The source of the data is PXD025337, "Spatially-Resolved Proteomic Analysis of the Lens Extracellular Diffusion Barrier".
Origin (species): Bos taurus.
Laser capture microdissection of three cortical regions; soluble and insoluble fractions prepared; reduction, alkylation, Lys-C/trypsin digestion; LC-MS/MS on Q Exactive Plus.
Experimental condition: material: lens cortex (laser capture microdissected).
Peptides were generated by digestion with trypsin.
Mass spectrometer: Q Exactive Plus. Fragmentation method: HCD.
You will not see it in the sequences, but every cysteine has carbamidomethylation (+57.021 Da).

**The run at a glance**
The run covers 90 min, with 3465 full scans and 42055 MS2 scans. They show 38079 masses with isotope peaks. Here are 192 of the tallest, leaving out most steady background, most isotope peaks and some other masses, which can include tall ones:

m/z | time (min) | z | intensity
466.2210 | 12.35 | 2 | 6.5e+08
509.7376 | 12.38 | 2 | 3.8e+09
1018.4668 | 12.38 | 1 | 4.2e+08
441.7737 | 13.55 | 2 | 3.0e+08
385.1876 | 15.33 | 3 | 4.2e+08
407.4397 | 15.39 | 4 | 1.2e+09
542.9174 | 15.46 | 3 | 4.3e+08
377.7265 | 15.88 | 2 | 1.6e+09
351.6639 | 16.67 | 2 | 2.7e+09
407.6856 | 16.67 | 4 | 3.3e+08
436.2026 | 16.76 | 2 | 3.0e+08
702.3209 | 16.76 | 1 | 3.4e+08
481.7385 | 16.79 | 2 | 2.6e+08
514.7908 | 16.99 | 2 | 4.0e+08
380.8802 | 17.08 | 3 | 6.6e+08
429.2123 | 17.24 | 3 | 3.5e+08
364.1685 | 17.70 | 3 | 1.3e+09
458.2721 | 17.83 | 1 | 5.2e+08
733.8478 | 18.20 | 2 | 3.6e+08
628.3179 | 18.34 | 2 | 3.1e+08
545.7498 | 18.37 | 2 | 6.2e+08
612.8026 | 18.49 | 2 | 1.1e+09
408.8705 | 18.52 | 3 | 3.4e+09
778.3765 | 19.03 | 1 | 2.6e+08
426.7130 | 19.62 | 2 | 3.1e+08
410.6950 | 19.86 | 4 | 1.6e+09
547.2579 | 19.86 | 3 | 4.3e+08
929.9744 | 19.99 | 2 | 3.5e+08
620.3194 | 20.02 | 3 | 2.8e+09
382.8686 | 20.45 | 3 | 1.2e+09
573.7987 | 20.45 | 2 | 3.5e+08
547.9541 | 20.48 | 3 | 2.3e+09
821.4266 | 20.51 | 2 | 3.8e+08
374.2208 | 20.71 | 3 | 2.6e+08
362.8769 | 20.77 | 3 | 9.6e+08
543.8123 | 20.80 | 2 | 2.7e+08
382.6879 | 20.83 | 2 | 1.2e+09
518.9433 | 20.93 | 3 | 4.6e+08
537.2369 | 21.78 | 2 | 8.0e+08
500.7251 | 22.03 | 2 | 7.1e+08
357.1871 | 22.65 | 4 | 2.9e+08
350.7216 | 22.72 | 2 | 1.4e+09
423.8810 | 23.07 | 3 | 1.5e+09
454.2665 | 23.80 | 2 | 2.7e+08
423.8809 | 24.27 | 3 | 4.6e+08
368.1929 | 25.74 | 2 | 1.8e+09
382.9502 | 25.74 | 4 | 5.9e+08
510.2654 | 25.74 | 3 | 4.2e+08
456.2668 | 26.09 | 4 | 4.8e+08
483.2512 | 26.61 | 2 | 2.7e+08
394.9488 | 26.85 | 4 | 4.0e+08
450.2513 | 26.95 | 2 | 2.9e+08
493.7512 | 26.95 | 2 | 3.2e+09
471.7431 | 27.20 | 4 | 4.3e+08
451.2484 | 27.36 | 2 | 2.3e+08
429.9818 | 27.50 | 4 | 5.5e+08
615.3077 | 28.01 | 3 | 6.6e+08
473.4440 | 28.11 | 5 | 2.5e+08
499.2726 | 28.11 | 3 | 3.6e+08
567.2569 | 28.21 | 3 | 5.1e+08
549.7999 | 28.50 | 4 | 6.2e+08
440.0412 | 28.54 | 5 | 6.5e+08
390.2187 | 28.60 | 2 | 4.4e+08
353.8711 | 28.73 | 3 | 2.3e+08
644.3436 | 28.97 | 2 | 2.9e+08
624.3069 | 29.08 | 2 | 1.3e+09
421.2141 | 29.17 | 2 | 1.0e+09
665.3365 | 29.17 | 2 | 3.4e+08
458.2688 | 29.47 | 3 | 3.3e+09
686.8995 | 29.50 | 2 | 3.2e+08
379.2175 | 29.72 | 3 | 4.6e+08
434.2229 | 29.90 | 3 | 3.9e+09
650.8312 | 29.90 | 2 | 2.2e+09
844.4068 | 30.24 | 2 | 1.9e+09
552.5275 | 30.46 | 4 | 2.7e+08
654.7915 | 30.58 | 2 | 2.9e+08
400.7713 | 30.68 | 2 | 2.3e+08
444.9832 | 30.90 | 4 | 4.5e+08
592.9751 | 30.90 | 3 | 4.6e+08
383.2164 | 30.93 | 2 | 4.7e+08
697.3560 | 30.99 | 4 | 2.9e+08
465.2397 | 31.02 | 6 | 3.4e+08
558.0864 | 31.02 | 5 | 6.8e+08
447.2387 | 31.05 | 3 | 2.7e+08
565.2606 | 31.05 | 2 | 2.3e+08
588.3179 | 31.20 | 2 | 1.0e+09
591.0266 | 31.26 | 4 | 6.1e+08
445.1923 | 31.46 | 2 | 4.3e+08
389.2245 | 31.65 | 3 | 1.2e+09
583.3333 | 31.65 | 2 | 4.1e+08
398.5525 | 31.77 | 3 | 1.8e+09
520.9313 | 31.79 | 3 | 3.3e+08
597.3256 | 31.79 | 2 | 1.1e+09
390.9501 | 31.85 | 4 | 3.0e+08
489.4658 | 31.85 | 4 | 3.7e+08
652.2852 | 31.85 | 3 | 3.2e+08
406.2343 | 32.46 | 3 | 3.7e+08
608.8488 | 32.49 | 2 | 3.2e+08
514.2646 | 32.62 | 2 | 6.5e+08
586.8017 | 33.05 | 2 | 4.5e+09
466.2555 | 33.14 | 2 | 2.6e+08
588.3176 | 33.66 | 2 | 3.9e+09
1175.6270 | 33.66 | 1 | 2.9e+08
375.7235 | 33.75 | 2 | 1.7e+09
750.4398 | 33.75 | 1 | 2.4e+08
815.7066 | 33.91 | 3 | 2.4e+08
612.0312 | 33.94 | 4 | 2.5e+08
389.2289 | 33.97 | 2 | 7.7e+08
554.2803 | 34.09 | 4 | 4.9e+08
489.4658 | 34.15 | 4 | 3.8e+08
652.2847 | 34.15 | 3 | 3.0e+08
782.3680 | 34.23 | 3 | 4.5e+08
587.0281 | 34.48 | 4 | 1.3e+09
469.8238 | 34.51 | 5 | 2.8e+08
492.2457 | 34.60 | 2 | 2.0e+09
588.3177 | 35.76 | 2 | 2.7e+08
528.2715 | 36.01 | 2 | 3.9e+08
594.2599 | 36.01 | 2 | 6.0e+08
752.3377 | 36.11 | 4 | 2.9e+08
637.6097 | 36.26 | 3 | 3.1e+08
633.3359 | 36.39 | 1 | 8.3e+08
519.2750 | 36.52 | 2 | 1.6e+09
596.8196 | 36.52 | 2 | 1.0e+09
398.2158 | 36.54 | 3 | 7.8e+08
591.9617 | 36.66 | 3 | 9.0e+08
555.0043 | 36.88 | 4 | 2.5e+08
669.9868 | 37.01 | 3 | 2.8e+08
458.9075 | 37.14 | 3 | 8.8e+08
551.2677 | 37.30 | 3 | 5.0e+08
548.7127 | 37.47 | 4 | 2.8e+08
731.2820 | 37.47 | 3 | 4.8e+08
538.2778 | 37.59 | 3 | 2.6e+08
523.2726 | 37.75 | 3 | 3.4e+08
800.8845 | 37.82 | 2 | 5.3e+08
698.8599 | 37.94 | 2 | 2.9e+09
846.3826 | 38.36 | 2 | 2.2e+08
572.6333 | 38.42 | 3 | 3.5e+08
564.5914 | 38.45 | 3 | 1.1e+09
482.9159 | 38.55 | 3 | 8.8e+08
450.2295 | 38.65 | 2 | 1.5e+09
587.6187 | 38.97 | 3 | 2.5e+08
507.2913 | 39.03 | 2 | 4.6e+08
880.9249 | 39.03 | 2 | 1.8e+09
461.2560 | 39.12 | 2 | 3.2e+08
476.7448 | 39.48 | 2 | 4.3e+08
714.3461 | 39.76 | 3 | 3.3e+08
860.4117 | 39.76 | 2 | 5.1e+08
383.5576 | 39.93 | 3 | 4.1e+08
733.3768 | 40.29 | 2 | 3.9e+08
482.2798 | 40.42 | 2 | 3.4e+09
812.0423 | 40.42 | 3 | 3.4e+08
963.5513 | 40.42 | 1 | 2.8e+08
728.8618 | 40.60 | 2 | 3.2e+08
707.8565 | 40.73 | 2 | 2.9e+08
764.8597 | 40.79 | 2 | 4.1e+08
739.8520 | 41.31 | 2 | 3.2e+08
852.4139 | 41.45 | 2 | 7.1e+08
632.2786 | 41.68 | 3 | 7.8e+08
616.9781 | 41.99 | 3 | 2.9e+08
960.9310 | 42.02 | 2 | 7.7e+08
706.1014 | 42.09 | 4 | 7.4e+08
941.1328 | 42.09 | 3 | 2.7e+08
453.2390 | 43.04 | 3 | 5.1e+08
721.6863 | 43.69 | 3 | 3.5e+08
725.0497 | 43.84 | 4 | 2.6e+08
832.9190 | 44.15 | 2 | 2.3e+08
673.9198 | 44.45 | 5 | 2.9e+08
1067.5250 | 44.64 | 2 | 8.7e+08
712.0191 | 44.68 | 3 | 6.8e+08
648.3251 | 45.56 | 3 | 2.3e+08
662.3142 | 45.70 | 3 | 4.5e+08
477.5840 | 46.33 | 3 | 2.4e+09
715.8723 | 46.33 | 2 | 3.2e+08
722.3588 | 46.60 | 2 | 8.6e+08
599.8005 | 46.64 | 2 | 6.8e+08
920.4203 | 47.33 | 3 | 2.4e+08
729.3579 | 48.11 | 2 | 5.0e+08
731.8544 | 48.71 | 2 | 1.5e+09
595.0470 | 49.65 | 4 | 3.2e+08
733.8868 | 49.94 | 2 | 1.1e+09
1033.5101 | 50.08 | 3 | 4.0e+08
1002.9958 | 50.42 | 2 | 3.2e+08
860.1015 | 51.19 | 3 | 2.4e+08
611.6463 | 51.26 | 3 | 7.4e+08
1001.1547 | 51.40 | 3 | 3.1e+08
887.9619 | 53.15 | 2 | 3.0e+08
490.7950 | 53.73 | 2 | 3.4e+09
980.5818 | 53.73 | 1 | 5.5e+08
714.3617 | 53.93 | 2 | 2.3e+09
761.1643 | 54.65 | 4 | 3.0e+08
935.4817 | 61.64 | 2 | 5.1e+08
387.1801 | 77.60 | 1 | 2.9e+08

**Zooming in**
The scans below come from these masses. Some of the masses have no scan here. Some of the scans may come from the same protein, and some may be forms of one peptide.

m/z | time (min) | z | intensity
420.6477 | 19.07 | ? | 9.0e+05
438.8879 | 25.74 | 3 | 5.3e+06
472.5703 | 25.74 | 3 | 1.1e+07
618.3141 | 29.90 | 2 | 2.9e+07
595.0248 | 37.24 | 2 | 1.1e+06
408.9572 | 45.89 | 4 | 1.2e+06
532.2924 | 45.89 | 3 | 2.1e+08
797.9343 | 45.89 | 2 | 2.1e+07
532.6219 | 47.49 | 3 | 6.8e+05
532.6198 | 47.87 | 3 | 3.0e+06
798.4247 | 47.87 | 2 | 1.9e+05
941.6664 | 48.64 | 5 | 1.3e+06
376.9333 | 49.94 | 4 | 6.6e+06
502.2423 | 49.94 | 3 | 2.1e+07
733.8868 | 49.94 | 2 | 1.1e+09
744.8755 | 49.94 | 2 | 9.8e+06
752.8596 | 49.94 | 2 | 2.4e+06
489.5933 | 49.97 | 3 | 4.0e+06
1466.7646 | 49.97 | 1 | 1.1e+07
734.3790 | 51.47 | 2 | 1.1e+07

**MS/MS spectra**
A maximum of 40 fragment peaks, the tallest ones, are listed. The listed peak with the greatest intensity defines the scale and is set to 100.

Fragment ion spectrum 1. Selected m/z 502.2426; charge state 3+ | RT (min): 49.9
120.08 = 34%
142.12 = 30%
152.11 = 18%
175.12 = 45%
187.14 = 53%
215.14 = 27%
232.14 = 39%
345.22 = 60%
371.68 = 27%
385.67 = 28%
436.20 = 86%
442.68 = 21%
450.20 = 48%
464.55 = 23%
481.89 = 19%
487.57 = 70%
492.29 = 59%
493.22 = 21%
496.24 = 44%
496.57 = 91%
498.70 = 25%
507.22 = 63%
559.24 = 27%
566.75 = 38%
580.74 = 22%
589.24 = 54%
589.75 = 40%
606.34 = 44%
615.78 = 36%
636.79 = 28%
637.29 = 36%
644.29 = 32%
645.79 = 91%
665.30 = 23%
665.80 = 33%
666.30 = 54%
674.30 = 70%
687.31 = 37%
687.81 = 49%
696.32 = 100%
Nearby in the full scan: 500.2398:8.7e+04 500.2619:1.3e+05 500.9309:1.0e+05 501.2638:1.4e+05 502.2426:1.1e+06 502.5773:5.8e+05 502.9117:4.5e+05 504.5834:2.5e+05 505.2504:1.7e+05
Putative IDs:
1. LTIFEQENFLGR plus a calcium ion in place of two protons (+37.947 Da), site not determined, 90%
From: Beta-crystallin A4 (CRYBA4, P11842)
Annotation:
120.08 = 34% "Imm-F"
142.12 = 30% "?"
152.11 = 18% "?"
175.12 = 45% "y1"
187.14 = 53% "a2"
215.14 = 27% "b2"
232.14 = 39% "y2"
345.22 = 60% "y3"
371.68 = 27% "?"
385.67 = 28% "?"
436.20 = 86% "?"
442.68 = 21% "?"
450.20 = 48% "?"
464.55 = 23% "y11+++"
481.89 = 19% "?"
487.57 = 70% "?"
492.29 = 59% "y4"
493.22 = 21% "?"
496.24 = 44% "precursor-H2O+++"
496.57 = 91% "precursor-NH3+++"
498.70 = 25% "?"
507.22 = 63% "?"
559.24 = 27% "?"
566.75 = 38% "?"
580.74 = 22% "?"
589.24 = 54% "?"
589.75 = 40% "?"
606.34 = 44% "y5"
615.78 = 36% "?"
636.79 = 28% "y10-H2O++"
637.29 = 36% "y10-NH3++"
644.29 = 32% "?"
645.79 = 91% "y10++"
665.30 = 23% "?"
665.80 = 33% "?"
666.30 = 54% "?"
674.30 = 70% "?"
687.31 = 37% "y11-H2O++"
687.81 = 49% "y11-NH3++"
696.32 = 100% "y11++"

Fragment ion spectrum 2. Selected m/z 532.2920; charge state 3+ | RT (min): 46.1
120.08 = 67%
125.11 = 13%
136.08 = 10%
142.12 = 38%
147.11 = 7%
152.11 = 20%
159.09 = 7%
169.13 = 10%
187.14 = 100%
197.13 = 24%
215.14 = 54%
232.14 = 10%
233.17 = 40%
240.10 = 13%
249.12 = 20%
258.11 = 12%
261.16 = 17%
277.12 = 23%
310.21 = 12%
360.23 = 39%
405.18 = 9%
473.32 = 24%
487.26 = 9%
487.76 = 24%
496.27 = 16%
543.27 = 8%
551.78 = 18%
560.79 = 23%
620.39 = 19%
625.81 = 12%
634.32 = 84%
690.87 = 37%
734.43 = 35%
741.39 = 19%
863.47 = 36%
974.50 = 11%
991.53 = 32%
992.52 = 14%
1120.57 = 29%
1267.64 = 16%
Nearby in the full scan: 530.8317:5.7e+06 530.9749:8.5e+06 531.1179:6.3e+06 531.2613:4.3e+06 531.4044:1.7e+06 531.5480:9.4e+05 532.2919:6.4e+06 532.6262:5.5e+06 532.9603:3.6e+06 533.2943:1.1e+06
Relative to scan 1, this peptide measures about 90.15 Da heavier. Shared peaks include scan 1's b2. Shifted by that mass, divided by the ion's charge: scan 1's y10++ to 690.87 (y11++ here), y11++ to 741.39 (y12++ here).
Putative IDs:
1. LTIFEQENFLGRK, 99%
From: Beta-crystallin A4 (CRYBA4, P11842)
Annotation:
120.08 = 67% "Imm-F"
125.11 = 13% "?"
136.08 = 10% "?"
142.12 = 38% "?"
147.11 = 7% "y1"
152.11 = 20% "?"
159.09 = 7% "?"
169.13 = 10% "?"
187.14 = 100% "a2"
197.13 = 24% "b2-H2O"
215.14 = 54% "b2"
232.14 = 10% "?"
233.17 = 40% "IF-CO internal"
240.10 = 13% "EQ-H2O internal"
249.12 = 20% "FE-CO internal"
258.11 = 12% "EQ internal"
261.16 = 17% "IF internal"
277.12 = 23% "FE internal"
310.21 = 12% "b3-H2O"
360.23 = 39% "y3"
405.18 = 9% "FEQ internal"
473.32 = 24% "y4"
487.26 = 9% "y8-H2O++"
487.76 = 24% "y8-NH3++"
496.27 = 16% "y8++"
543.27 = 8% "?"
551.78 = 18% "y9-H2O++"
560.79 = 23% "y9++"
620.39 = 19% "y5"
625.81 = 12% "y10-NH3++"
634.32 = 84% "y10++"
690.87 = 37% "y11++"
734.43 = 35% "y6"
741.39 = 19% "y12++"
863.47 = 36% "y7"
974.50 = 11% "y8-NH3"
991.53 = 32% "y8"
992.52 = 14% "?"
1120.57 = 29% "y9"
1267.64 = 16% "y10"

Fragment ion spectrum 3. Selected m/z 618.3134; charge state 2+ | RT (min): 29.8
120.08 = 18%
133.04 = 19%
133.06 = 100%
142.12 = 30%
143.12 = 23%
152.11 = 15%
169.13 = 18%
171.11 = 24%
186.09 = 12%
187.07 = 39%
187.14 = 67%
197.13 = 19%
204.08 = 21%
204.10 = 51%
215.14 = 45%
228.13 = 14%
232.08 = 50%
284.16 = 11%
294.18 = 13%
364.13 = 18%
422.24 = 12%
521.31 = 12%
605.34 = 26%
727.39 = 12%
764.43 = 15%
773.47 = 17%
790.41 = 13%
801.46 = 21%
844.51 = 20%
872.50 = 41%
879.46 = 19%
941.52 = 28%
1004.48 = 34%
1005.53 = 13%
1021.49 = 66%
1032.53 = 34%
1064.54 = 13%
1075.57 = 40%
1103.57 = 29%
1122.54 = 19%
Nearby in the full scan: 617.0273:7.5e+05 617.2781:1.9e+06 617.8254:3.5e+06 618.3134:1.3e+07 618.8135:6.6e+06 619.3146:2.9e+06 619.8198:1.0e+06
Putative IDs:
1. LTSFRPVACAN, 99%
From: Beta-crystallin A4 (CRYBA4, P11842)
Annotation:
120.08 = 18% "Imm-F"
133.04 = 19% "Imm-C(cam)"
133.06 = 100% "y1"
142.12 = 30% "?"
143.12 = 23% "VA-CO internal"
152.11 = 15% "?"
169.13 = 18% "?"
171.11 = 24% "VA internal"
186.09 = 12% "y2-H2O"
187.07 = 39% "y2-NH3"
187.14 = 67% "a2"
197.13 = 19% "b2-H2O"
204.08 = 21% "AC-CO internal"
204.10 = 51% "y2"
215.14 = 45% "b2"
228.13 = 14% "?"
232.08 = 50% "AC internal"
284.16 = 11% "b3-H2O"
294.18 = 13% "?"
364.13 = 18% "y3"
422.24 = 12% "?"
521.31 = 12% "?"
605.34 = 26% "b5"
727.39 = 12% "?"
764.43 = 15% "?"
773.47 = 17% "a7"
790.41 = 13% "?"
801.46 = 21% "b7"
844.51 = 20% "a8"
872.50 = 41% "b8"
879.46 = 19% "?"
941.52 = 28% "?"
1004.48 = 34% "?"
1005.53 = 13% "?"
1021.49 = 66% "y9"
1032.53 = 34% "b9"
1064.54 = 13% "?"
1075.57 = 40% "a10"
1103.57 = 29% "b10"
1122.54 = 19% "y10"

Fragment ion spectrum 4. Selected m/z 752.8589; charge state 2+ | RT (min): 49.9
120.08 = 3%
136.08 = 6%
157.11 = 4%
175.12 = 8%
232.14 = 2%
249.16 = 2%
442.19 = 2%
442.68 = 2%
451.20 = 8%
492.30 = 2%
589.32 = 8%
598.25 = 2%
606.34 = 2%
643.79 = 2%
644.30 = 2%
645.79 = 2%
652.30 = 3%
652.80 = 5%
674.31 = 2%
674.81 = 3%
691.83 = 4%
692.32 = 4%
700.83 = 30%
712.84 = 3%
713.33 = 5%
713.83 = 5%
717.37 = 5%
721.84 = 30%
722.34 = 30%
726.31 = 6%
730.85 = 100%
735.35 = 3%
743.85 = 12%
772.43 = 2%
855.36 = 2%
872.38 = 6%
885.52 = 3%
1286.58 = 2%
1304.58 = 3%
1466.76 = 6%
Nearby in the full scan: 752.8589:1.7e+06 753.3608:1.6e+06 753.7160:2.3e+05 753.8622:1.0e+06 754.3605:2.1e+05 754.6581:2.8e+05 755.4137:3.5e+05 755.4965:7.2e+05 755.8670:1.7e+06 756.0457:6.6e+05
Putative IDs:
1. LTIFEQENFLGR + a calcium ion in place of two protons (+37.947 Da) (site open), 40%
2. anything else, 60%
From: Beta-crystallin A4 (CRYBA4, P11842), if the peptide is right
Annotation:
120.08 = 3% "Imm-F"
136.08 = 6% "?"
157.11 = 4% "y1-H2O"
175.12 = 8% "y1"
232.14 = 2% "y2"
249.16 = 2% "?"
442.19 = 2% "?"
442.68 = 2% "?"
451.20 = 8% "?"
492.30 = 2% "?"
589.32 = 8% "y5-NH3"
598.25 = 2% "?"
606.34 = 2% "y5"
643.79 = 2% "?"
644.30 = 2% "?"
645.79 = 2% "y10++"
652.30 = 3% "?"
652.80 = 5% "?"
674.31 = 2% "?"
674.81 = 3% "?"
691.83 = 4% "?"
692.32 = 4% "?"
700.83 = 30% "?"
712.84 = 3% "?"
713.33 = 5% "?"
713.83 = 5% "?"
717.37 = 5% "y6-H2O"
721.84 = 30% "?"
722.34 = 30% "?"
726.31 = 6% "?"
730.85 = 100% "?"
735.35 = 3% "?"
743.85 = 12% "precursor-H2O++"
772.43 = 2% "?"
855.36 = 2% "?"
872.38 = 6% "?"
885.52 = 3% "?"
1286.58 = 2% "?"
1304.58 = 3% "?"
1466.76 = 6% "?"

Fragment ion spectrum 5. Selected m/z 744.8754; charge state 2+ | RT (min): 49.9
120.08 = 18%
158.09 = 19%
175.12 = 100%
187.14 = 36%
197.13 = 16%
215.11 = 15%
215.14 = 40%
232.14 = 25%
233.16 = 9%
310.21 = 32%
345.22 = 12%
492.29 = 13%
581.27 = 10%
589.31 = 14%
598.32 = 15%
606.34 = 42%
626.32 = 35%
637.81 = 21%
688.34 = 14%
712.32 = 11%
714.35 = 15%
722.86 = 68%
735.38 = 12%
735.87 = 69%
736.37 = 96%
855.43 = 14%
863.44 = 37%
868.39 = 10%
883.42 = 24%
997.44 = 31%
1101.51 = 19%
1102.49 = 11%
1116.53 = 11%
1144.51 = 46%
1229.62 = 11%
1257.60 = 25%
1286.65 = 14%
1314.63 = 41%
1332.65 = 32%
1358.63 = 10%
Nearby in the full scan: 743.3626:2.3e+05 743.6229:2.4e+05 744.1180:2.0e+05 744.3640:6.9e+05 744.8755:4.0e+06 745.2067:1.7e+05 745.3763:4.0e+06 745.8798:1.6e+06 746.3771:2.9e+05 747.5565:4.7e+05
Compared with scan 1, this peptide measures about 15.97 Da lighter. The peaks in common include scan 1's b2, y1, y2, y3, y4 and y5. Moved by the same mass, divided by the ion's charge: scan 1's y10++ to 637.81, y11++ to 688.34.
Putative IDs:
1. LTIFEQENFLGR plus a sodium ion in place of a proton (+21.982 Da), site not determined, 90%
From: Beta-crystallin A4 (CRYBA4, P11842)
Annotation:
120.08 = 18% "Imm-F"
158.09 = 19% "y1-NH3"
175.12 = 100% "y1"
187.14 = 36% "a2"
197.13 = 16% "b2-H2O"
215.11 = 15% "y2-NH3"
215.14 = 40% "b2"
232.14 = 25% "y2"
233.16 = 9% "?"
310.21 = 32% "b3-H2O"
345.22 = 12% "y3"
492.29 = 13% "y4"
581.27 = 10% "y9++"
589.31 = 14% "y5-NH3"
598.32 = 15% "a5"
606.34 = 42% "y5"
626.32 = 35% "b5"
637.81 = 21% "y10++"
688.34 = 14% "y11++"
712.32 = 11% "?"
714.35 = 15% "?"
722.86 = 68% "?"
735.38 = 12% "y6"
735.87 = 69% "precursor-H2O++"
736.37 = 96% "precursor-NH3++"
855.43 = 14% "a7"
863.44 = 37% "y7"
868.39 = 10% "?"
883.42 = 24% "b7"
997.44 = 31% "?"
1101.51 = 19% "?"
1102.49 = 11% "?"
1116.53 = 11% "a9"
1144.51 = 46% "b9"
1229.62 = 11% "a10"
1257.60 = 25% "b10"
1286.65 = 14% "?"
1314.63 = 41% "b11"
1332.65 = 32% "?"
1358.63 = 10% "y11-NH3"

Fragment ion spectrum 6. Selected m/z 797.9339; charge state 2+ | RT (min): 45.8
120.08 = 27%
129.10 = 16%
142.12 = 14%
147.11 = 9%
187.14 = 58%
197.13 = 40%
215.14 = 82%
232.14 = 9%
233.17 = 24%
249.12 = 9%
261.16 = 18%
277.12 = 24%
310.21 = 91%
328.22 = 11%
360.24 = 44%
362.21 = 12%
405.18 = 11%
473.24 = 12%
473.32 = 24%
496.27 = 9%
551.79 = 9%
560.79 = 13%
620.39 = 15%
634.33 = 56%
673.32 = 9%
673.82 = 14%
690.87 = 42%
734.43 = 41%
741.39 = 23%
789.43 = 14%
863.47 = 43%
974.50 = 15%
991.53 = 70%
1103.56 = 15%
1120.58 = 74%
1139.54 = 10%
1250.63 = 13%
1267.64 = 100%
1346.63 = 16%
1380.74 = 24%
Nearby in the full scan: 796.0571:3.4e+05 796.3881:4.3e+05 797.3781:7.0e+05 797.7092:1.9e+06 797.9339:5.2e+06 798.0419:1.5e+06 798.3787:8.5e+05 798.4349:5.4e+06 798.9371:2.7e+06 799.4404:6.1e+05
Same neutral mass as scan 2, at another charge and at about the same time. Recurring here: that scan's y8, y8++, y9, y9++, y10, y10++, y11++ and y12++.
Putative IDs:
1. LTIFEQENFLGRK, 99%
From: Beta-crystallin A4 (CRYBA4, P11842)
Annotation:
120.08 = 27% "Imm-F"
129.10 = 16% "y1-H2O"
142.12 = 14% "?"
147.11 = 9% "y1"
187.14 = 58% "a2"
197.13 = 40% "b2-H2O"
215.14 = 82% "b2"
232.14 = 9% "?"
233.17 = 24% "IF-CO internal"
249.12 = 9% "FE-CO internal"
261.16 = 18% "IF internal"
277.12 = 24% "FE internal"
310.21 = 91% "b3-H2O"
328.22 = 11% "b3"
360.24 = 44% "y3"
362.21 = 12% "TIF internal"
405.18 = 11% "FEQ internal"
473.24 = 12% "?"
473.32 = 24% "y4"
496.27 = 9% "y8++"
551.79 = 9% "y9-H2O++"
560.79 = 13% "y9++"
620.39 = 15% "y5"
634.33 = 56% "y10++"
673.32 = 9% "?"
673.82 = 14% "?"
690.87 = 42% "y11++"
734.43 = 41% "y6"
741.39 = 23% "y12++"
789.43 = 14% "precursor-NH3++"
863.47 = 43% "y7"
974.50 = 15% "y8-NH3"
991.53 = 70% "y8"
1103.56 = 15% "y9-NH3"
1120.58 = 74% "y9"
1139.54 = 10% "?"
1250.63 = 13% "y10-NH3"
1267.64 = 100% "y10"
1346.63 = 16% "?"
1380.74 = 24% "y11"

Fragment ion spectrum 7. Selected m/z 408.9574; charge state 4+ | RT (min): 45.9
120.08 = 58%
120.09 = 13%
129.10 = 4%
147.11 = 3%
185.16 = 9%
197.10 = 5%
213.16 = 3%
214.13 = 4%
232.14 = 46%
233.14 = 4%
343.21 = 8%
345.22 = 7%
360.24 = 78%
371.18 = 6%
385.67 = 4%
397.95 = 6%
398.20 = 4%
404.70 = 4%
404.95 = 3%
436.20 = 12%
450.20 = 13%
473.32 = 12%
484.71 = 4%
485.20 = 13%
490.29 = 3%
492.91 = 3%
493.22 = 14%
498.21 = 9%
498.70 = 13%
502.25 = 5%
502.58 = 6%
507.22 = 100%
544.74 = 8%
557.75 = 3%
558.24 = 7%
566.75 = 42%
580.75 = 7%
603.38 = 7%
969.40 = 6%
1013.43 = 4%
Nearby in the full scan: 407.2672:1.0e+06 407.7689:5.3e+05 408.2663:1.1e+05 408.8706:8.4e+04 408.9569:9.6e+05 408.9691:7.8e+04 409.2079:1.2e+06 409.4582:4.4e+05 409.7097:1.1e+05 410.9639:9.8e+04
Putative IDs:
1. LTIFEQENFLGRK with a calcium ion in place of two protons (+37.947 Da) (unlocalised), 40%
2. anything else, 60%
From: Beta-crystallin A4 (CRYBA4, P11842), if the peptide is right
Annotation:
120.08 = 58% "Imm-F"
120.09 = 13% "?"
129.10 = 4% "?"
147.11 = 3% "y1"
185.16 = 9% "?"
197.10 = 5% "?"
213.16 = 3% "?"
214.13 = 4% "?"
232.14 = 46% "?"
233.14 = 4% "?"
343.21 = 8% "y3-NH3"
345.22 = 7% "?"
360.24 = 78% "y3"
371.18 = 6% "?"
385.67 = 4% "?"
397.95 = 6% "?"
398.20 = 4% "?"
404.70 = 4% "precursor-NH3++++"
404.95 = 3% "precursor-NH3++++ M+1"
436.20 = 12% "?"
450.20 = 13% "?"
473.32 = 12% "y4"
484.71 = 4% "?"
485.20 = 13% "?"
490.29 = 3% "?"
492.91 = 3% "?"
493.22 = 14% "?"
498.21 = 9% "?"
498.70 = 13% "?"
502.25 = 5% "?"
502.58 = 6% "?"
507.22 = 100% "?"
544.74 = 8% "?"
557.75 = 3% "?"
558.24 = 7% "?"
566.75 = 42% "?"
580.75 = 7% "?"
603.38 = 7% "?"
969.40 = 6% "?"
1013.43 = 4% "b8"

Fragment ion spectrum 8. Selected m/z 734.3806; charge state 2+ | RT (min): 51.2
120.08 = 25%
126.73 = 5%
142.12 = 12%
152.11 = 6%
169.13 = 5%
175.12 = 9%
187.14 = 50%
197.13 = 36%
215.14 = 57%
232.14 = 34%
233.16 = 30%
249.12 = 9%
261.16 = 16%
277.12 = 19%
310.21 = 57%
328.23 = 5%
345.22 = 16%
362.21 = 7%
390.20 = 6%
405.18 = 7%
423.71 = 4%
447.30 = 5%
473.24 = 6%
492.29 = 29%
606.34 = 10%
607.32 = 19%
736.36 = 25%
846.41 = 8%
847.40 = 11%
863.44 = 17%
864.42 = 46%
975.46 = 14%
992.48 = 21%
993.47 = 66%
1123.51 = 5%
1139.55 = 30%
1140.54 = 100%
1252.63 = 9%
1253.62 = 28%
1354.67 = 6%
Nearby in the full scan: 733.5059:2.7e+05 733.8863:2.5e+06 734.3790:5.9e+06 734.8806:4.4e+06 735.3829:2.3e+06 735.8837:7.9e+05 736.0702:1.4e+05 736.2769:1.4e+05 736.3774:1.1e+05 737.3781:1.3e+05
Relative to scan 5, the neutral mass is about 20.99 Da lighter. Recurring here: scan 5's b2, y1, y2, y3 and y4.
Putative IDs:
1. LTIFEQEN[+0.9840]FLGR, 98%
From: Beta-crystallin A4 (CRYBA4, P11842)
Annotation:
120.08 = 25% "Imm-F"
126.73 = 5% "?"
142.12 = 12% "?"
152.11 = 6% "?"
169.13 = 5% "?"
175.12 = 9% "y1"
187.14 = 50% "a2"
197.13 = 36% "b2-H2O"
215.14 = 57% "b2"
232.14 = 34% "y2"
233.16 = 30% "IF-CO internal"
249.12 = 9% "FE-CO internal"
261.16 = 16% "IF internal"
277.12 = 19% "FE internal"
310.21 = 57% "b3-H2O"
328.23 = 5% "b3"
345.22 = 16% "y3"
362.21 = 7% "TIF internal"
390.20 = 6% "IFE internal"
405.18 = 7% "FEQ internal"
423.71 = 4% "y7-H2O++"
447.30 = 5% "?"
473.24 = 6% "?"
492.29 = 29% "y4"
606.34 = 10% "?"
607.32 = 19% "y5"
736.36 = 25% "y6"
846.41 = 8% "y7-H2O"
847.40 = 11% "y7-NH3"
863.44 = 17% "?"
864.42 = 46% "y7"
975.46 = 14% "y8-H2O"
992.48 = 21% "?"
993.47 = 66% "y8"
1123.51 = 5% "?"
1139.55 = 30% "?"
1140.54 = 100% "y9"
1252.63 = 9% "?"
1253.62 = 28% "y10"
1354.67 = 6% "y11"

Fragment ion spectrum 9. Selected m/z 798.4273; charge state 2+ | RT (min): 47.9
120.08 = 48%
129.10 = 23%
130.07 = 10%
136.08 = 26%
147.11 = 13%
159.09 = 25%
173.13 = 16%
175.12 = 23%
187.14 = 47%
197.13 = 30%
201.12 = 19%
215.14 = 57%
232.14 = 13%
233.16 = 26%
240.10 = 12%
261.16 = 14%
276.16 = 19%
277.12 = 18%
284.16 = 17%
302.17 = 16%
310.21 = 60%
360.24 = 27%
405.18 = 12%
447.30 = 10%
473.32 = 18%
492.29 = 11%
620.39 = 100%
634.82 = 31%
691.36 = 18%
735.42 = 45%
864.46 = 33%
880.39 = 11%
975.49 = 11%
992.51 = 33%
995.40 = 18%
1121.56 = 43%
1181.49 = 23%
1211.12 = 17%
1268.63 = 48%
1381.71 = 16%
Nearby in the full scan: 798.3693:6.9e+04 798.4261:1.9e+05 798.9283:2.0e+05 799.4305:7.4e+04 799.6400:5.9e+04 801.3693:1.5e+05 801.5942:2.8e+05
Compared with scan 2, this peptide measures about 0.99 Da heavier. Recurring here: scan 2's b2, y1, y3, y4 and y5. Shifted by that mass: scan 2's y6 to 735.42, y7 to 864.46, y8 to 992.51, y9 to 1121.56, y10 to 1268.63.
Putative IDs:
1. LTIFEQEN[+0.9840]FLGRK, 99%
From: Beta-crystallin A4 (CRYBA4, P11842)
Annotation:
120.08 = 48% "Imm-F"
129.10 = 23% "y1-H2O"
130.07 = 10% "?"
136.08 = 26% "?"
147.11 = 13% "y1"
159.09 = 25% "?"
173.13 = 16% "?"
175.12 = 23% "?"
187.14 = 47% "a2"
197.13 = 30% "b2-H2O"
201.12 = 19% "?"
215.14 = 57% "b2"
232.14 = 13% "?"
233.16 = 26% "IF-CO internal"
240.10 = 12% "?"
261.16 = 14% "IF internal"
276.16 = 19% "?"
277.12 = 18% "FE internal"
284.16 = 17% "?"
302.17 = 16% "?"
310.21 = 60% "b3-H2O"
360.24 = 27% "y3"
405.18 = 12% "FEQ internal"
447.30 = 10% "?"
473.32 = 18% "y4"
492.29 = 11% "?"
620.39 = 100% "y5"
634.82 = 31% "y10++"
691.36 = 18% "y11++"
735.42 = 45% "y6"
864.46 = 33% "y7"
880.39 = 11% "?"
975.49 = 11% "y8-NH3"
992.51 = 33% "y8"
995.40 = 18% "?"
1121.56 = 43% "y9"
1181.49 = 23% "?"
1211.12 = 17% "?"
1268.63 = 48% "y10"
1381.71 = 16% "y11"

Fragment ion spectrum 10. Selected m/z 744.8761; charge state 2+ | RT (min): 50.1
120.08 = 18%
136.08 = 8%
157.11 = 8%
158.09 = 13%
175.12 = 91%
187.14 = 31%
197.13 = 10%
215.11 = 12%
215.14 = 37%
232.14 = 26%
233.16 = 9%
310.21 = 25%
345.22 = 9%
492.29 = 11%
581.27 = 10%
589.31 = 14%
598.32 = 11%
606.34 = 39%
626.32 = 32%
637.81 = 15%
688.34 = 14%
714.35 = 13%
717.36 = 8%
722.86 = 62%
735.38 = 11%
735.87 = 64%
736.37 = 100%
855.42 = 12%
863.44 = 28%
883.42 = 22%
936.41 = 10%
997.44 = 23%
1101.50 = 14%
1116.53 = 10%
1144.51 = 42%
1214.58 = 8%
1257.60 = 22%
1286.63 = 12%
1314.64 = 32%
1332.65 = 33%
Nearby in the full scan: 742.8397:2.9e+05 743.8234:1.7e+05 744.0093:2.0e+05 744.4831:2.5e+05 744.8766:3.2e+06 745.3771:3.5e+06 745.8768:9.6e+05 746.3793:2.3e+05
The same precursor as scan 5 and at about the same time. Recurring here: that scan's y3, y4, y5, y6, y7, y9++, y10++ and y11++.
Putative IDs:
1. LTIFEQENFLGR, carrying a sodium ion in place of a proton (+21.982 Da) at an undetermined site, 90%
From: Beta-crystallin A4 (CRYBA4, P11842)
Annotation:
120.08 = 18% "Imm-F"
136.08 = 8% "?"
157.11 = 8% "y1-H2O"
158.09 = 13% "y1-NH3"
175.12 = 91% "y1"
187.14 = 31% "a2"
197.13 = 10% "b2-H2O"
215.11 = 12% "y2-NH3"
215.14 = 37% "b2"
232.14 = 26% "y2"
233.16 = 9% "?"
310.21 = 25% "b3-H2O"
345.22 = 9% "y3"
492.29 = 11% "y4"
581.27 = 10% "y9++"
589.31 = 14% "y5-NH3"
598.32 = 11% "a5"
606.34 = 39% "y5"
626.32 = 32% "b5"
637.81 = 15% "y10++"
688.34 = 14% "y11++"
714.35 = 13% "?"
717.36 = 8% "?"
722.86 = 62% "?"
735.38 = 11% "y6"
735.87 = 64% "precursor-H2O++"
736.37 = 100% "precursor-NH3++"
855.42 = 12% "a7"
863.44 = 28% "y7"
883.42 = 22% "b7"
936.41 = 10% "?"
997.44 = 23% "y8-NH3"
1101.50 = 14% "?"
1116.53 = 10% "?"
1144.51 = 42% "?"
1214.58 = 8% "?"
1257.60 = 22% "b10"
1286.63 = 12% "?"
1314.64 = 32% "b11"
1332.65 = 33% "?"

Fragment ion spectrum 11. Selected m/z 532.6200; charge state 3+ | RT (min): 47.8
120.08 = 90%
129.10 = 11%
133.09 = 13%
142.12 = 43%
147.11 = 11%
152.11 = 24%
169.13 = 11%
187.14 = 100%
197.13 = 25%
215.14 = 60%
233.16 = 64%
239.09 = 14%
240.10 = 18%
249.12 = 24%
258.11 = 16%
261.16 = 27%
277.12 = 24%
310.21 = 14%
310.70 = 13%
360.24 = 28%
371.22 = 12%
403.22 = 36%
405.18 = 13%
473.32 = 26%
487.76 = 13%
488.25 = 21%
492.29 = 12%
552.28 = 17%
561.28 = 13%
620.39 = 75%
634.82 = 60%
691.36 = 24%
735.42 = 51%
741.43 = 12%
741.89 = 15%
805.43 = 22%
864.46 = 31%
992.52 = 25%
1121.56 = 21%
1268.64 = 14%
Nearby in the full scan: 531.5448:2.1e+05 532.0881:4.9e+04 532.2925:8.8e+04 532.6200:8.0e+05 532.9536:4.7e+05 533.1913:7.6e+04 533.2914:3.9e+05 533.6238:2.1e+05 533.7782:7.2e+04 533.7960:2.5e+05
Same neutral mass as scan 9, at another charge and at about the same time. Recurring here: scan 9's y5, y6, y7, y8, y9, y10, y10++ and y11++.
Putative IDs:
1. LTIFEQEN[+0.9840]FLGRK, 99%
From: Beta-crystallin A4 (CRYBA4, P11842)
Annotation:
120.08 = 90% "Imm-F"
129.10 = 11% "y1-H2O"
133.09 = 13% "?"
142.12 = 43% "?"
147.11 = 11% "y1"
152.11 = 24% "?"
169.13 = 11% "?"
187.14 = 100% "a2"
197.13 = 25% "b2-H2O"
215.14 = 60% "b2"
233.16 = 64% "IF-CO internal"
239.09 = 14% "?"
240.10 = 18% "EQ-H2O internal"
249.12 = 24% "FE-CO internal"
258.11 = 16% "EQ internal"
261.16 = 27% "IF internal"
277.12 = 24% "FE internal"
310.21 = 14% "b3-H2O"
310.70 = 13% "y5++"
360.24 = 28% "y3"
371.22 = 12% "?"
403.22 = 36% "?"
405.18 = 13% "FEQ internal"
473.32 = 26% "y4"
487.76 = 13% "y8-H2O++"
488.25 = 21% "y8-NH3++"
492.29 = 12% "?"
552.28 = 17% "y9-H2O++"
561.28 = 13% "y9++"
620.39 = 75% "y5"
634.82 = 60% "y10++"
691.36 = 24% "y11++"
735.42 = 51% "y6"
741.43 = 12% "?"
741.89 = 15% "y12++"
805.43 = 22% "?"
864.46 = 31% "y7"
992.52 = 25% "y8"
1121.56 = 21% "y9"
1268.64 = 14% "y10"

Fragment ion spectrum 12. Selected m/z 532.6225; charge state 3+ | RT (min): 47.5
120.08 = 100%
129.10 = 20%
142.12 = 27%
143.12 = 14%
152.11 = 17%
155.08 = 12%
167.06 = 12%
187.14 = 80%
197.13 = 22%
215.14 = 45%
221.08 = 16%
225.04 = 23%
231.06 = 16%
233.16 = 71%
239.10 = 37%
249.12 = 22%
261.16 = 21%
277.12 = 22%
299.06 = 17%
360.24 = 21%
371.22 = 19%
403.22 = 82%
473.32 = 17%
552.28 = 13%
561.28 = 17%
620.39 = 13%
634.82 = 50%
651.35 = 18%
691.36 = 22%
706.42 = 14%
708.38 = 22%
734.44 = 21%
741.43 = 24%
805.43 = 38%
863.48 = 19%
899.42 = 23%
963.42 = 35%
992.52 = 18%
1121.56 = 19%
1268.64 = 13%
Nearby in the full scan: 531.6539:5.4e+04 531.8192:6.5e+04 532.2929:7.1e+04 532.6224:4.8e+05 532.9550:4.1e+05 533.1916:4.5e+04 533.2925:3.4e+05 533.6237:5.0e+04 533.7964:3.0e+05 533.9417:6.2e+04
The same neutral mass as scan 9, at another charge and at about the same time. A modification may sit on another residue here, which would move the fragments between the two sites. The peaks in common include scan 9's y3, y4, y5, y8, y9, y10, y10++ and y11++.
Putative IDs:
1. LTIFEQ[+0.9840]ENFLGRK, 90%
From: Beta-crystallin A4 (CRYBA4, P11842)
Annotation:
120.08 = 100% "Imm-F"
129.10 = 20% "y1-H2O"
142.12 = 27% "?"
143.12 = 14% "?"
152.11 = 17% "?"
155.08 = 12% "?"
167.06 = 12% "?"
187.14 = 80% "a2"
197.13 = 22% "b2-H2O"
215.14 = 45% "b2"
221.08 = 16% "?"
225.04 = 23% "?"
231.06 = 16% "?"
233.16 = 71% "IF-CO internal"
239.10 = 37% "?"
249.12 = 22% "FE-CO internal"
261.16 = 21% "IF internal"
277.12 = 22% "FE internal"
299.06 = 17% "?"
360.24 = 21% "y3"
371.22 = 19% "?"
403.22 = 82% "?"
473.32 = 17% "y4"
552.28 = 13% "y9-H2O++"
561.28 = 17% "y9++"
620.39 = 13% "y5"
634.82 = 50% "y10++"
651.35 = 18% "?"
691.36 = 22% "y11++"
706.42 = 14% "?"
708.38 = 22% "?"
734.44 = 21% "y6"
741.43 = 24% "?"
805.43 = 38% "?"
863.48 = 19% "y7"
899.42 = 23% "?"
963.42 = 35% "?"
992.52 = 18% "y8"
1121.56 = 19% "y9"
1268.64 = 13% "y10"

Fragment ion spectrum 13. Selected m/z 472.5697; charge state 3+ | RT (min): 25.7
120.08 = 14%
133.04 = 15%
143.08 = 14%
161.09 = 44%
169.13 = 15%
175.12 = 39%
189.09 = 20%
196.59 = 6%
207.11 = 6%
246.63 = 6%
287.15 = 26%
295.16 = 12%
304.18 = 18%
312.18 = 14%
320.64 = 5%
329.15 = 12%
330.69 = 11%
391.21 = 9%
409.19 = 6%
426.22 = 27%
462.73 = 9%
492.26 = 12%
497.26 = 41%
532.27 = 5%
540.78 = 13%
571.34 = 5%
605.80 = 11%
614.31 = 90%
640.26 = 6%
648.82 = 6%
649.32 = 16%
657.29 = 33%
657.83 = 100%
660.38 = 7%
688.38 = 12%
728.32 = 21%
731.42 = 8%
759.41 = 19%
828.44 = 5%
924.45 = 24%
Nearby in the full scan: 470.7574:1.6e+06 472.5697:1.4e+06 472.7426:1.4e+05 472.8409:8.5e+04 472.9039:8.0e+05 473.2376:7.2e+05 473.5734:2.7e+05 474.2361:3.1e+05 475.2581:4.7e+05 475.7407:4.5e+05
Putative IDs:
1. TSFRPVACANHR, 99%
From: Beta-crystallin A4 (CRYBA4, P11842)
Annotation:
120.08 = 14% "Imm-F"
133.04 = 15% "Imm-C(cam)"
143.08 = 14% "?"
161.09 = 44% "a2"
169.13 = 15% "?"
175.12 = 39% "y1"
189.09 = 20% "b2"
196.59 = 6% "?"
207.11 = 6% "?"
246.63 = 6% "b4++"
287.15 = 26% "?"
295.16 = 12% "b5++"
304.18 = 18% "FR internal"
312.18 = 14% "y2"
320.64 = 5% "y5-NH3++"
329.15 = 12% "y5++"
330.69 = 11% "?"
391.21 = 9% "SFR internal"
409.19 = 6% "y3-NH3"
426.22 = 27% "y3"
462.73 = 9% "y8++"
492.26 = 12% "b4"
497.26 = 41% "y4"
532.27 = 5% "y9-NH3++"
540.78 = 13% "y9++"
571.34 = 5% "?"
605.80 = 11% "y10-NH3++"
614.31 = 90% "y10++"
640.26 = 6% "y5-NH3"
648.82 = 6% "y11-H2O++"
649.32 = 16% "y11-NH3++"
657.29 = 33% "y5"
657.83 = 100% "y11++"
660.38 = 7% "a6"
688.38 = 12% "b6"
728.32 = 21% "y6"
731.42 = 8% "a7"
759.41 = 19% "b7"
828.44 = 5% "?"
924.45 = 24% "y8"

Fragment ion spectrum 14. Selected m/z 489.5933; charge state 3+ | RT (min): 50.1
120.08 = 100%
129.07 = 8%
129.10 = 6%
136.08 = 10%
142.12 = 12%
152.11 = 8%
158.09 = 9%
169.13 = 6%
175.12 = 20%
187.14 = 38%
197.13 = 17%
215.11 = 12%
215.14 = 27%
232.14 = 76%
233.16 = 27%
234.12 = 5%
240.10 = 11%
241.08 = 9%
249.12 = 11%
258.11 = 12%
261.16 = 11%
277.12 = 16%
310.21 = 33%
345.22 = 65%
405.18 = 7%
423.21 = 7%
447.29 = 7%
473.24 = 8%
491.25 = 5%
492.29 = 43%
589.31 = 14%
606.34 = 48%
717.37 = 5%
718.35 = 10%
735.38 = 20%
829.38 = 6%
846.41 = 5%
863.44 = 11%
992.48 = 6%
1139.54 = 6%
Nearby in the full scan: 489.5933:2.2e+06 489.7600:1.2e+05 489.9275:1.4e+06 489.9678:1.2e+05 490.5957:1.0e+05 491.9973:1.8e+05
Against scan 8, this peptide measures about 0.99 Da lighter. The peaks in common include scan 8's b2, y1, y2, y3 and y4. Shifted by that mass: that scan's y5 to 606.34, y6 to 735.38, y7 to 863.44, y8 to 992.48, y9 to 1139.54.
Putative IDs:
1. LTIFEQENFLGR, 99%
From: Beta-crystallin A4 (CRYBA4, P11842)
Annotation:
120.08 = 100% "Imm-F"
129.07 = 8% "?"
129.10 = 6% "?"
136.08 = 10% "?"
142.12 = 12% "?"
152.11 = 8% "?"
158.09 = 9% "y1-NH3"
169.13 = 6% "?"
175.12 = 20% "y1"
187.14 = 38% "a2"
197.13 = 17% "b2-H2O"
215.11 = 12% "y2-NH3"
215.14 = 27% "b2"
232.14 = 76% "y2"
233.16 = 27% "IF-CO internal"
234.12 = 5% "?"
240.10 = 11% "EQ-H2O internal"
241.08 = 9% "?"
249.12 = 11% "FE-CO internal"
258.11 = 12% "EQ internal"
261.16 = 11% "IF internal"
277.12 = 16% "FE internal"
310.21 = 33% "b3-H2O"
345.22 = 65% "y3"
405.18 = 7% "FEQ internal"
423.21 = 7% "y7-H2O++"
447.29 = 7% "?"
473.24 = 8% "?"
491.25 = 5% "TIFE internal"
492.29 = 43% "y4"
589.31 = 14% "y5-NH3"
606.34 = 48% "y5"
717.37 = 5% "y6-H2O"
718.35 = 10% "y6-NH3"
735.38 = 20% "y6"
829.38 = 6% "?"
846.41 = 5% "y7-NH3"
863.44 = 11% "y7"
992.48 = 6% "y8"
1139.54 = 6% "y9"

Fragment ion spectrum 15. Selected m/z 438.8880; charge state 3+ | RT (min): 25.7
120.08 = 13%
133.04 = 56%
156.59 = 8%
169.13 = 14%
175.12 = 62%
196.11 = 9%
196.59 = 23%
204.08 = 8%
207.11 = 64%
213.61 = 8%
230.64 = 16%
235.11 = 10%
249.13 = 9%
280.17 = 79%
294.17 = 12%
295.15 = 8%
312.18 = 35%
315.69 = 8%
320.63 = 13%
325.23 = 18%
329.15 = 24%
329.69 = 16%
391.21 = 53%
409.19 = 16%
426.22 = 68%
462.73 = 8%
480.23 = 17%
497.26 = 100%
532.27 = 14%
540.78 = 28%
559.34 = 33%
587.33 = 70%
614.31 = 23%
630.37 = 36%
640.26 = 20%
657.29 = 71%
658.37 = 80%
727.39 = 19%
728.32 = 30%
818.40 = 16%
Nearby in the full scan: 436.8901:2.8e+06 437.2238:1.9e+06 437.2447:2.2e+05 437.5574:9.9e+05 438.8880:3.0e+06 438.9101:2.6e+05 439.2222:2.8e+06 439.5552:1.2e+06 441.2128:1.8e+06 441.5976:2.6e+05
Relative to scan 13, the neutral mass is about 101.05 Da lighter. The two peak together, so the shorter may have broken off the longer in the ion source. Shared peaks include scan 13's y2, y3, y4, y5, y5++, y8++, y9++ and y10++. Shifted by that mass, divided by the ion's charge: that scan's b4 to 391.21 (b3 here), b4++ to 196.11 (b3++ here), b6 to 587.33 (b5 here), b7 to 658.37 (b6 here).
Putative IDs:
1. SFRPVACANHR, 99%
From: Beta-crystallin A4 (CRYBA4, P11842)
Annotation:
120.08 = 13% "Imm-F"
133.04 = 56% "Imm-C(cam)"
156.59 = 8% "y2++"
169.13 = 14% "?"
175.12 = 62% "y1"
196.11 = 9% "b3++"
196.59 = 23% "?"
204.08 = 8% "?"
207.11 = 64% "a2"
213.61 = 8% "y3++"
230.64 = 16% "?"
235.11 = 10% "b2"
249.13 = 9% "y4++"
280.17 = 79% "?"
294.17 = 12% "b5++"
295.15 = 8% "y2-NH3"
312.18 = 35% "y2"
315.69 = 8% "?"
320.63 = 13% "y5-NH3++"
325.23 = 18% "?"
329.15 = 24% "y5++"
329.69 = 16% "b6++"
391.21 = 53% "b3"
409.19 = 16% "y3-NH3"
426.22 = 68% "y3"
462.73 = 8% "y8++"
480.23 = 17% "y4-NH3"
497.26 = 100% "y4"
532.27 = 14% "y9-NH3++"
540.78 = 28% "y9++"
559.34 = 33% "a5"
587.33 = 70% "b5"
614.31 = 23% "y10++"
630.37 = 36% "a6"
640.26 = 20% "y5-NH3"
657.29 = 71% "y5"
658.37 = 80% "b6"
727.39 = 19% "?"
728.32 = 30% "?"
818.40 = 16% "b7"

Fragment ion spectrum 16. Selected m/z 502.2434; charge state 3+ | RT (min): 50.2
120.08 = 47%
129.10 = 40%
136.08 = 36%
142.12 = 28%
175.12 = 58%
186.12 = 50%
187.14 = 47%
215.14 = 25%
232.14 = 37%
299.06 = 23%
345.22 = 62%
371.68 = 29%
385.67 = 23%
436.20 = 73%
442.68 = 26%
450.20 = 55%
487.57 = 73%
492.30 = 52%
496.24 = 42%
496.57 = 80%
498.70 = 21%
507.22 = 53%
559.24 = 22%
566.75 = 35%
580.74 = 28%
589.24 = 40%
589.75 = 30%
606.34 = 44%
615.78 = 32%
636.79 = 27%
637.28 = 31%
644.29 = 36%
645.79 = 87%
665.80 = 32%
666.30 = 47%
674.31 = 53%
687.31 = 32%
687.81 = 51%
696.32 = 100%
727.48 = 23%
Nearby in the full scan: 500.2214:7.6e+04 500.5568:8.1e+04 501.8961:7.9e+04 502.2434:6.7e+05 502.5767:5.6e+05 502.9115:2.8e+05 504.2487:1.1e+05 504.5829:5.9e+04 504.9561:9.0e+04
Same precursor as scan 1 and at about the same time. A modification may sit on another residue here, which would move the fragments between the two sites. The peaks in common include that scan's b2, y1, y2, y3, y4, y5, y10++ and y11++.
Putative IDs:
1. LTIFEQENFLGR with a calcium ion in place of two protons (+37.947 Da); the site is not settled, 90%
From: Beta-crystallin A4 (CRYBA4, P11842)
Annotation:
120.08 = 47% "Imm-F"
129.10 = 40% "?"
136.08 = 36% "?"
142.12 = 28% "?"
175.12 = 58% "y1"
186.12 = 50% "?"
187.14 = 47% "a2"
215.14 = 25% "b2"
232.14 = 37% "y2"
299.06 = 23% "?"
345.22 = 62% "y3"
371.68 = 29% "?"
385.67 = 23% "?"
436.20 = 73% "?"
442.68 = 26% "y7-NH3++"
450.20 = 55% "?"
487.57 = 73% "?"
492.30 = 52% "y4"
496.24 = 42% "precursor-H2O+++"
496.57 = 80% "precursor-NH3+++"
498.70 = 21% "?"
507.22 = 53% "?"
559.24 = 22% "?"
566.75 = 35% "?"
580.74 = 28% "y9-NH3++"
589.24 = 40% "?"
589.75 = 30% "?"
606.34 = 44% "y5"
615.78 = 32% "?"
636.79 = 27% "y10-H2O++"
637.28 = 31% "y10-NH3++"
644.29 = 36% "?"
645.79 = 87% "y10++"
665.80 = 32% "?"
666.30 = 47% "?"
674.31 = 53% "?"
687.31 = 32% "y11-H2O++"
687.81 = 51% "y11-NH3++"
696.32 = 100% "y11++"
727.48 = 23% "?"

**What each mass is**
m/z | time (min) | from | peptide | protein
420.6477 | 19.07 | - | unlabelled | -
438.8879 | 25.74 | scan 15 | SFRPVACANHR | CRYBA4
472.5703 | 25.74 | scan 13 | TSFRPVACANHR | CRYBA4
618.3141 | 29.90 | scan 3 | LTSFRPVACAN | CRYBA4
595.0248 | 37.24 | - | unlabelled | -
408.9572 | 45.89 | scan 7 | LTIFEQENFLGRK and a calcium ion in place of two protons (+37.947 Da), position not fixed by the fragments (only a guess) | CRYBA4, if the peptide is right
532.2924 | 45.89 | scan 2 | LTIFEQENFLGRK | CRYBA4
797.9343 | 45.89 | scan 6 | LTIFEQENFLGRK | CRYBA4
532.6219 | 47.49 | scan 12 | LTIFEQ[+0.9840]ENFLGRK | CRYBA4
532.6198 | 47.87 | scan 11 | LTIFEQEN[+0.9840]FLGRK | CRYBA4
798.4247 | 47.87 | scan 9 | LTIFEQEN[+0.9840]FLGRK | CRYBA4
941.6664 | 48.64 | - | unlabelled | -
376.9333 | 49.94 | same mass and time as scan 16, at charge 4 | LTIFEQENFLGR + a calcium ion in place of two protons (+37.947 Da) (site open) | CRYBA4
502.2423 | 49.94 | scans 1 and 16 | LTIFEQENFLGR and a calcium ion in place of two protons (+37.947 Da), position not fixed by the fragments | CRYBA4
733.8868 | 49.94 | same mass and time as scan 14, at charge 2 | LTIFEQENFLGR | CRYBA4
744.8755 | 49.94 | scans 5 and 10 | LTIFEQENFLGR plus a sodium ion in place of a proton (+21.982 Da), site not determined | CRYBA4
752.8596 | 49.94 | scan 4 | LTIFEQENFLGR and a calcium ion in place of two protons (+37.947 Da), position not fixed by the fragments (only a guess) | CRYBA4, if the peptide is right
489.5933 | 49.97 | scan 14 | LTIFEQENFLGR | CRYBA4
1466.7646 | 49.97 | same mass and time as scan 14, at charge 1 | LTIFEQENFLGR | CRYBA4
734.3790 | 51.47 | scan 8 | LTIFEQEN[+0.9840]FLGR | CRYBA4

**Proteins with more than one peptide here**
- Scans 1, 2, 3, 5, 6, 8, 9, 10, 11, 12, 13, 14, 15 and 16: 5 peptides of Beta-crystallin A4 (CRYBA4, P11842). These scans cover residues 105-117 and 121-133 of its 210 residues. Scans 4 and 7 may belong here too.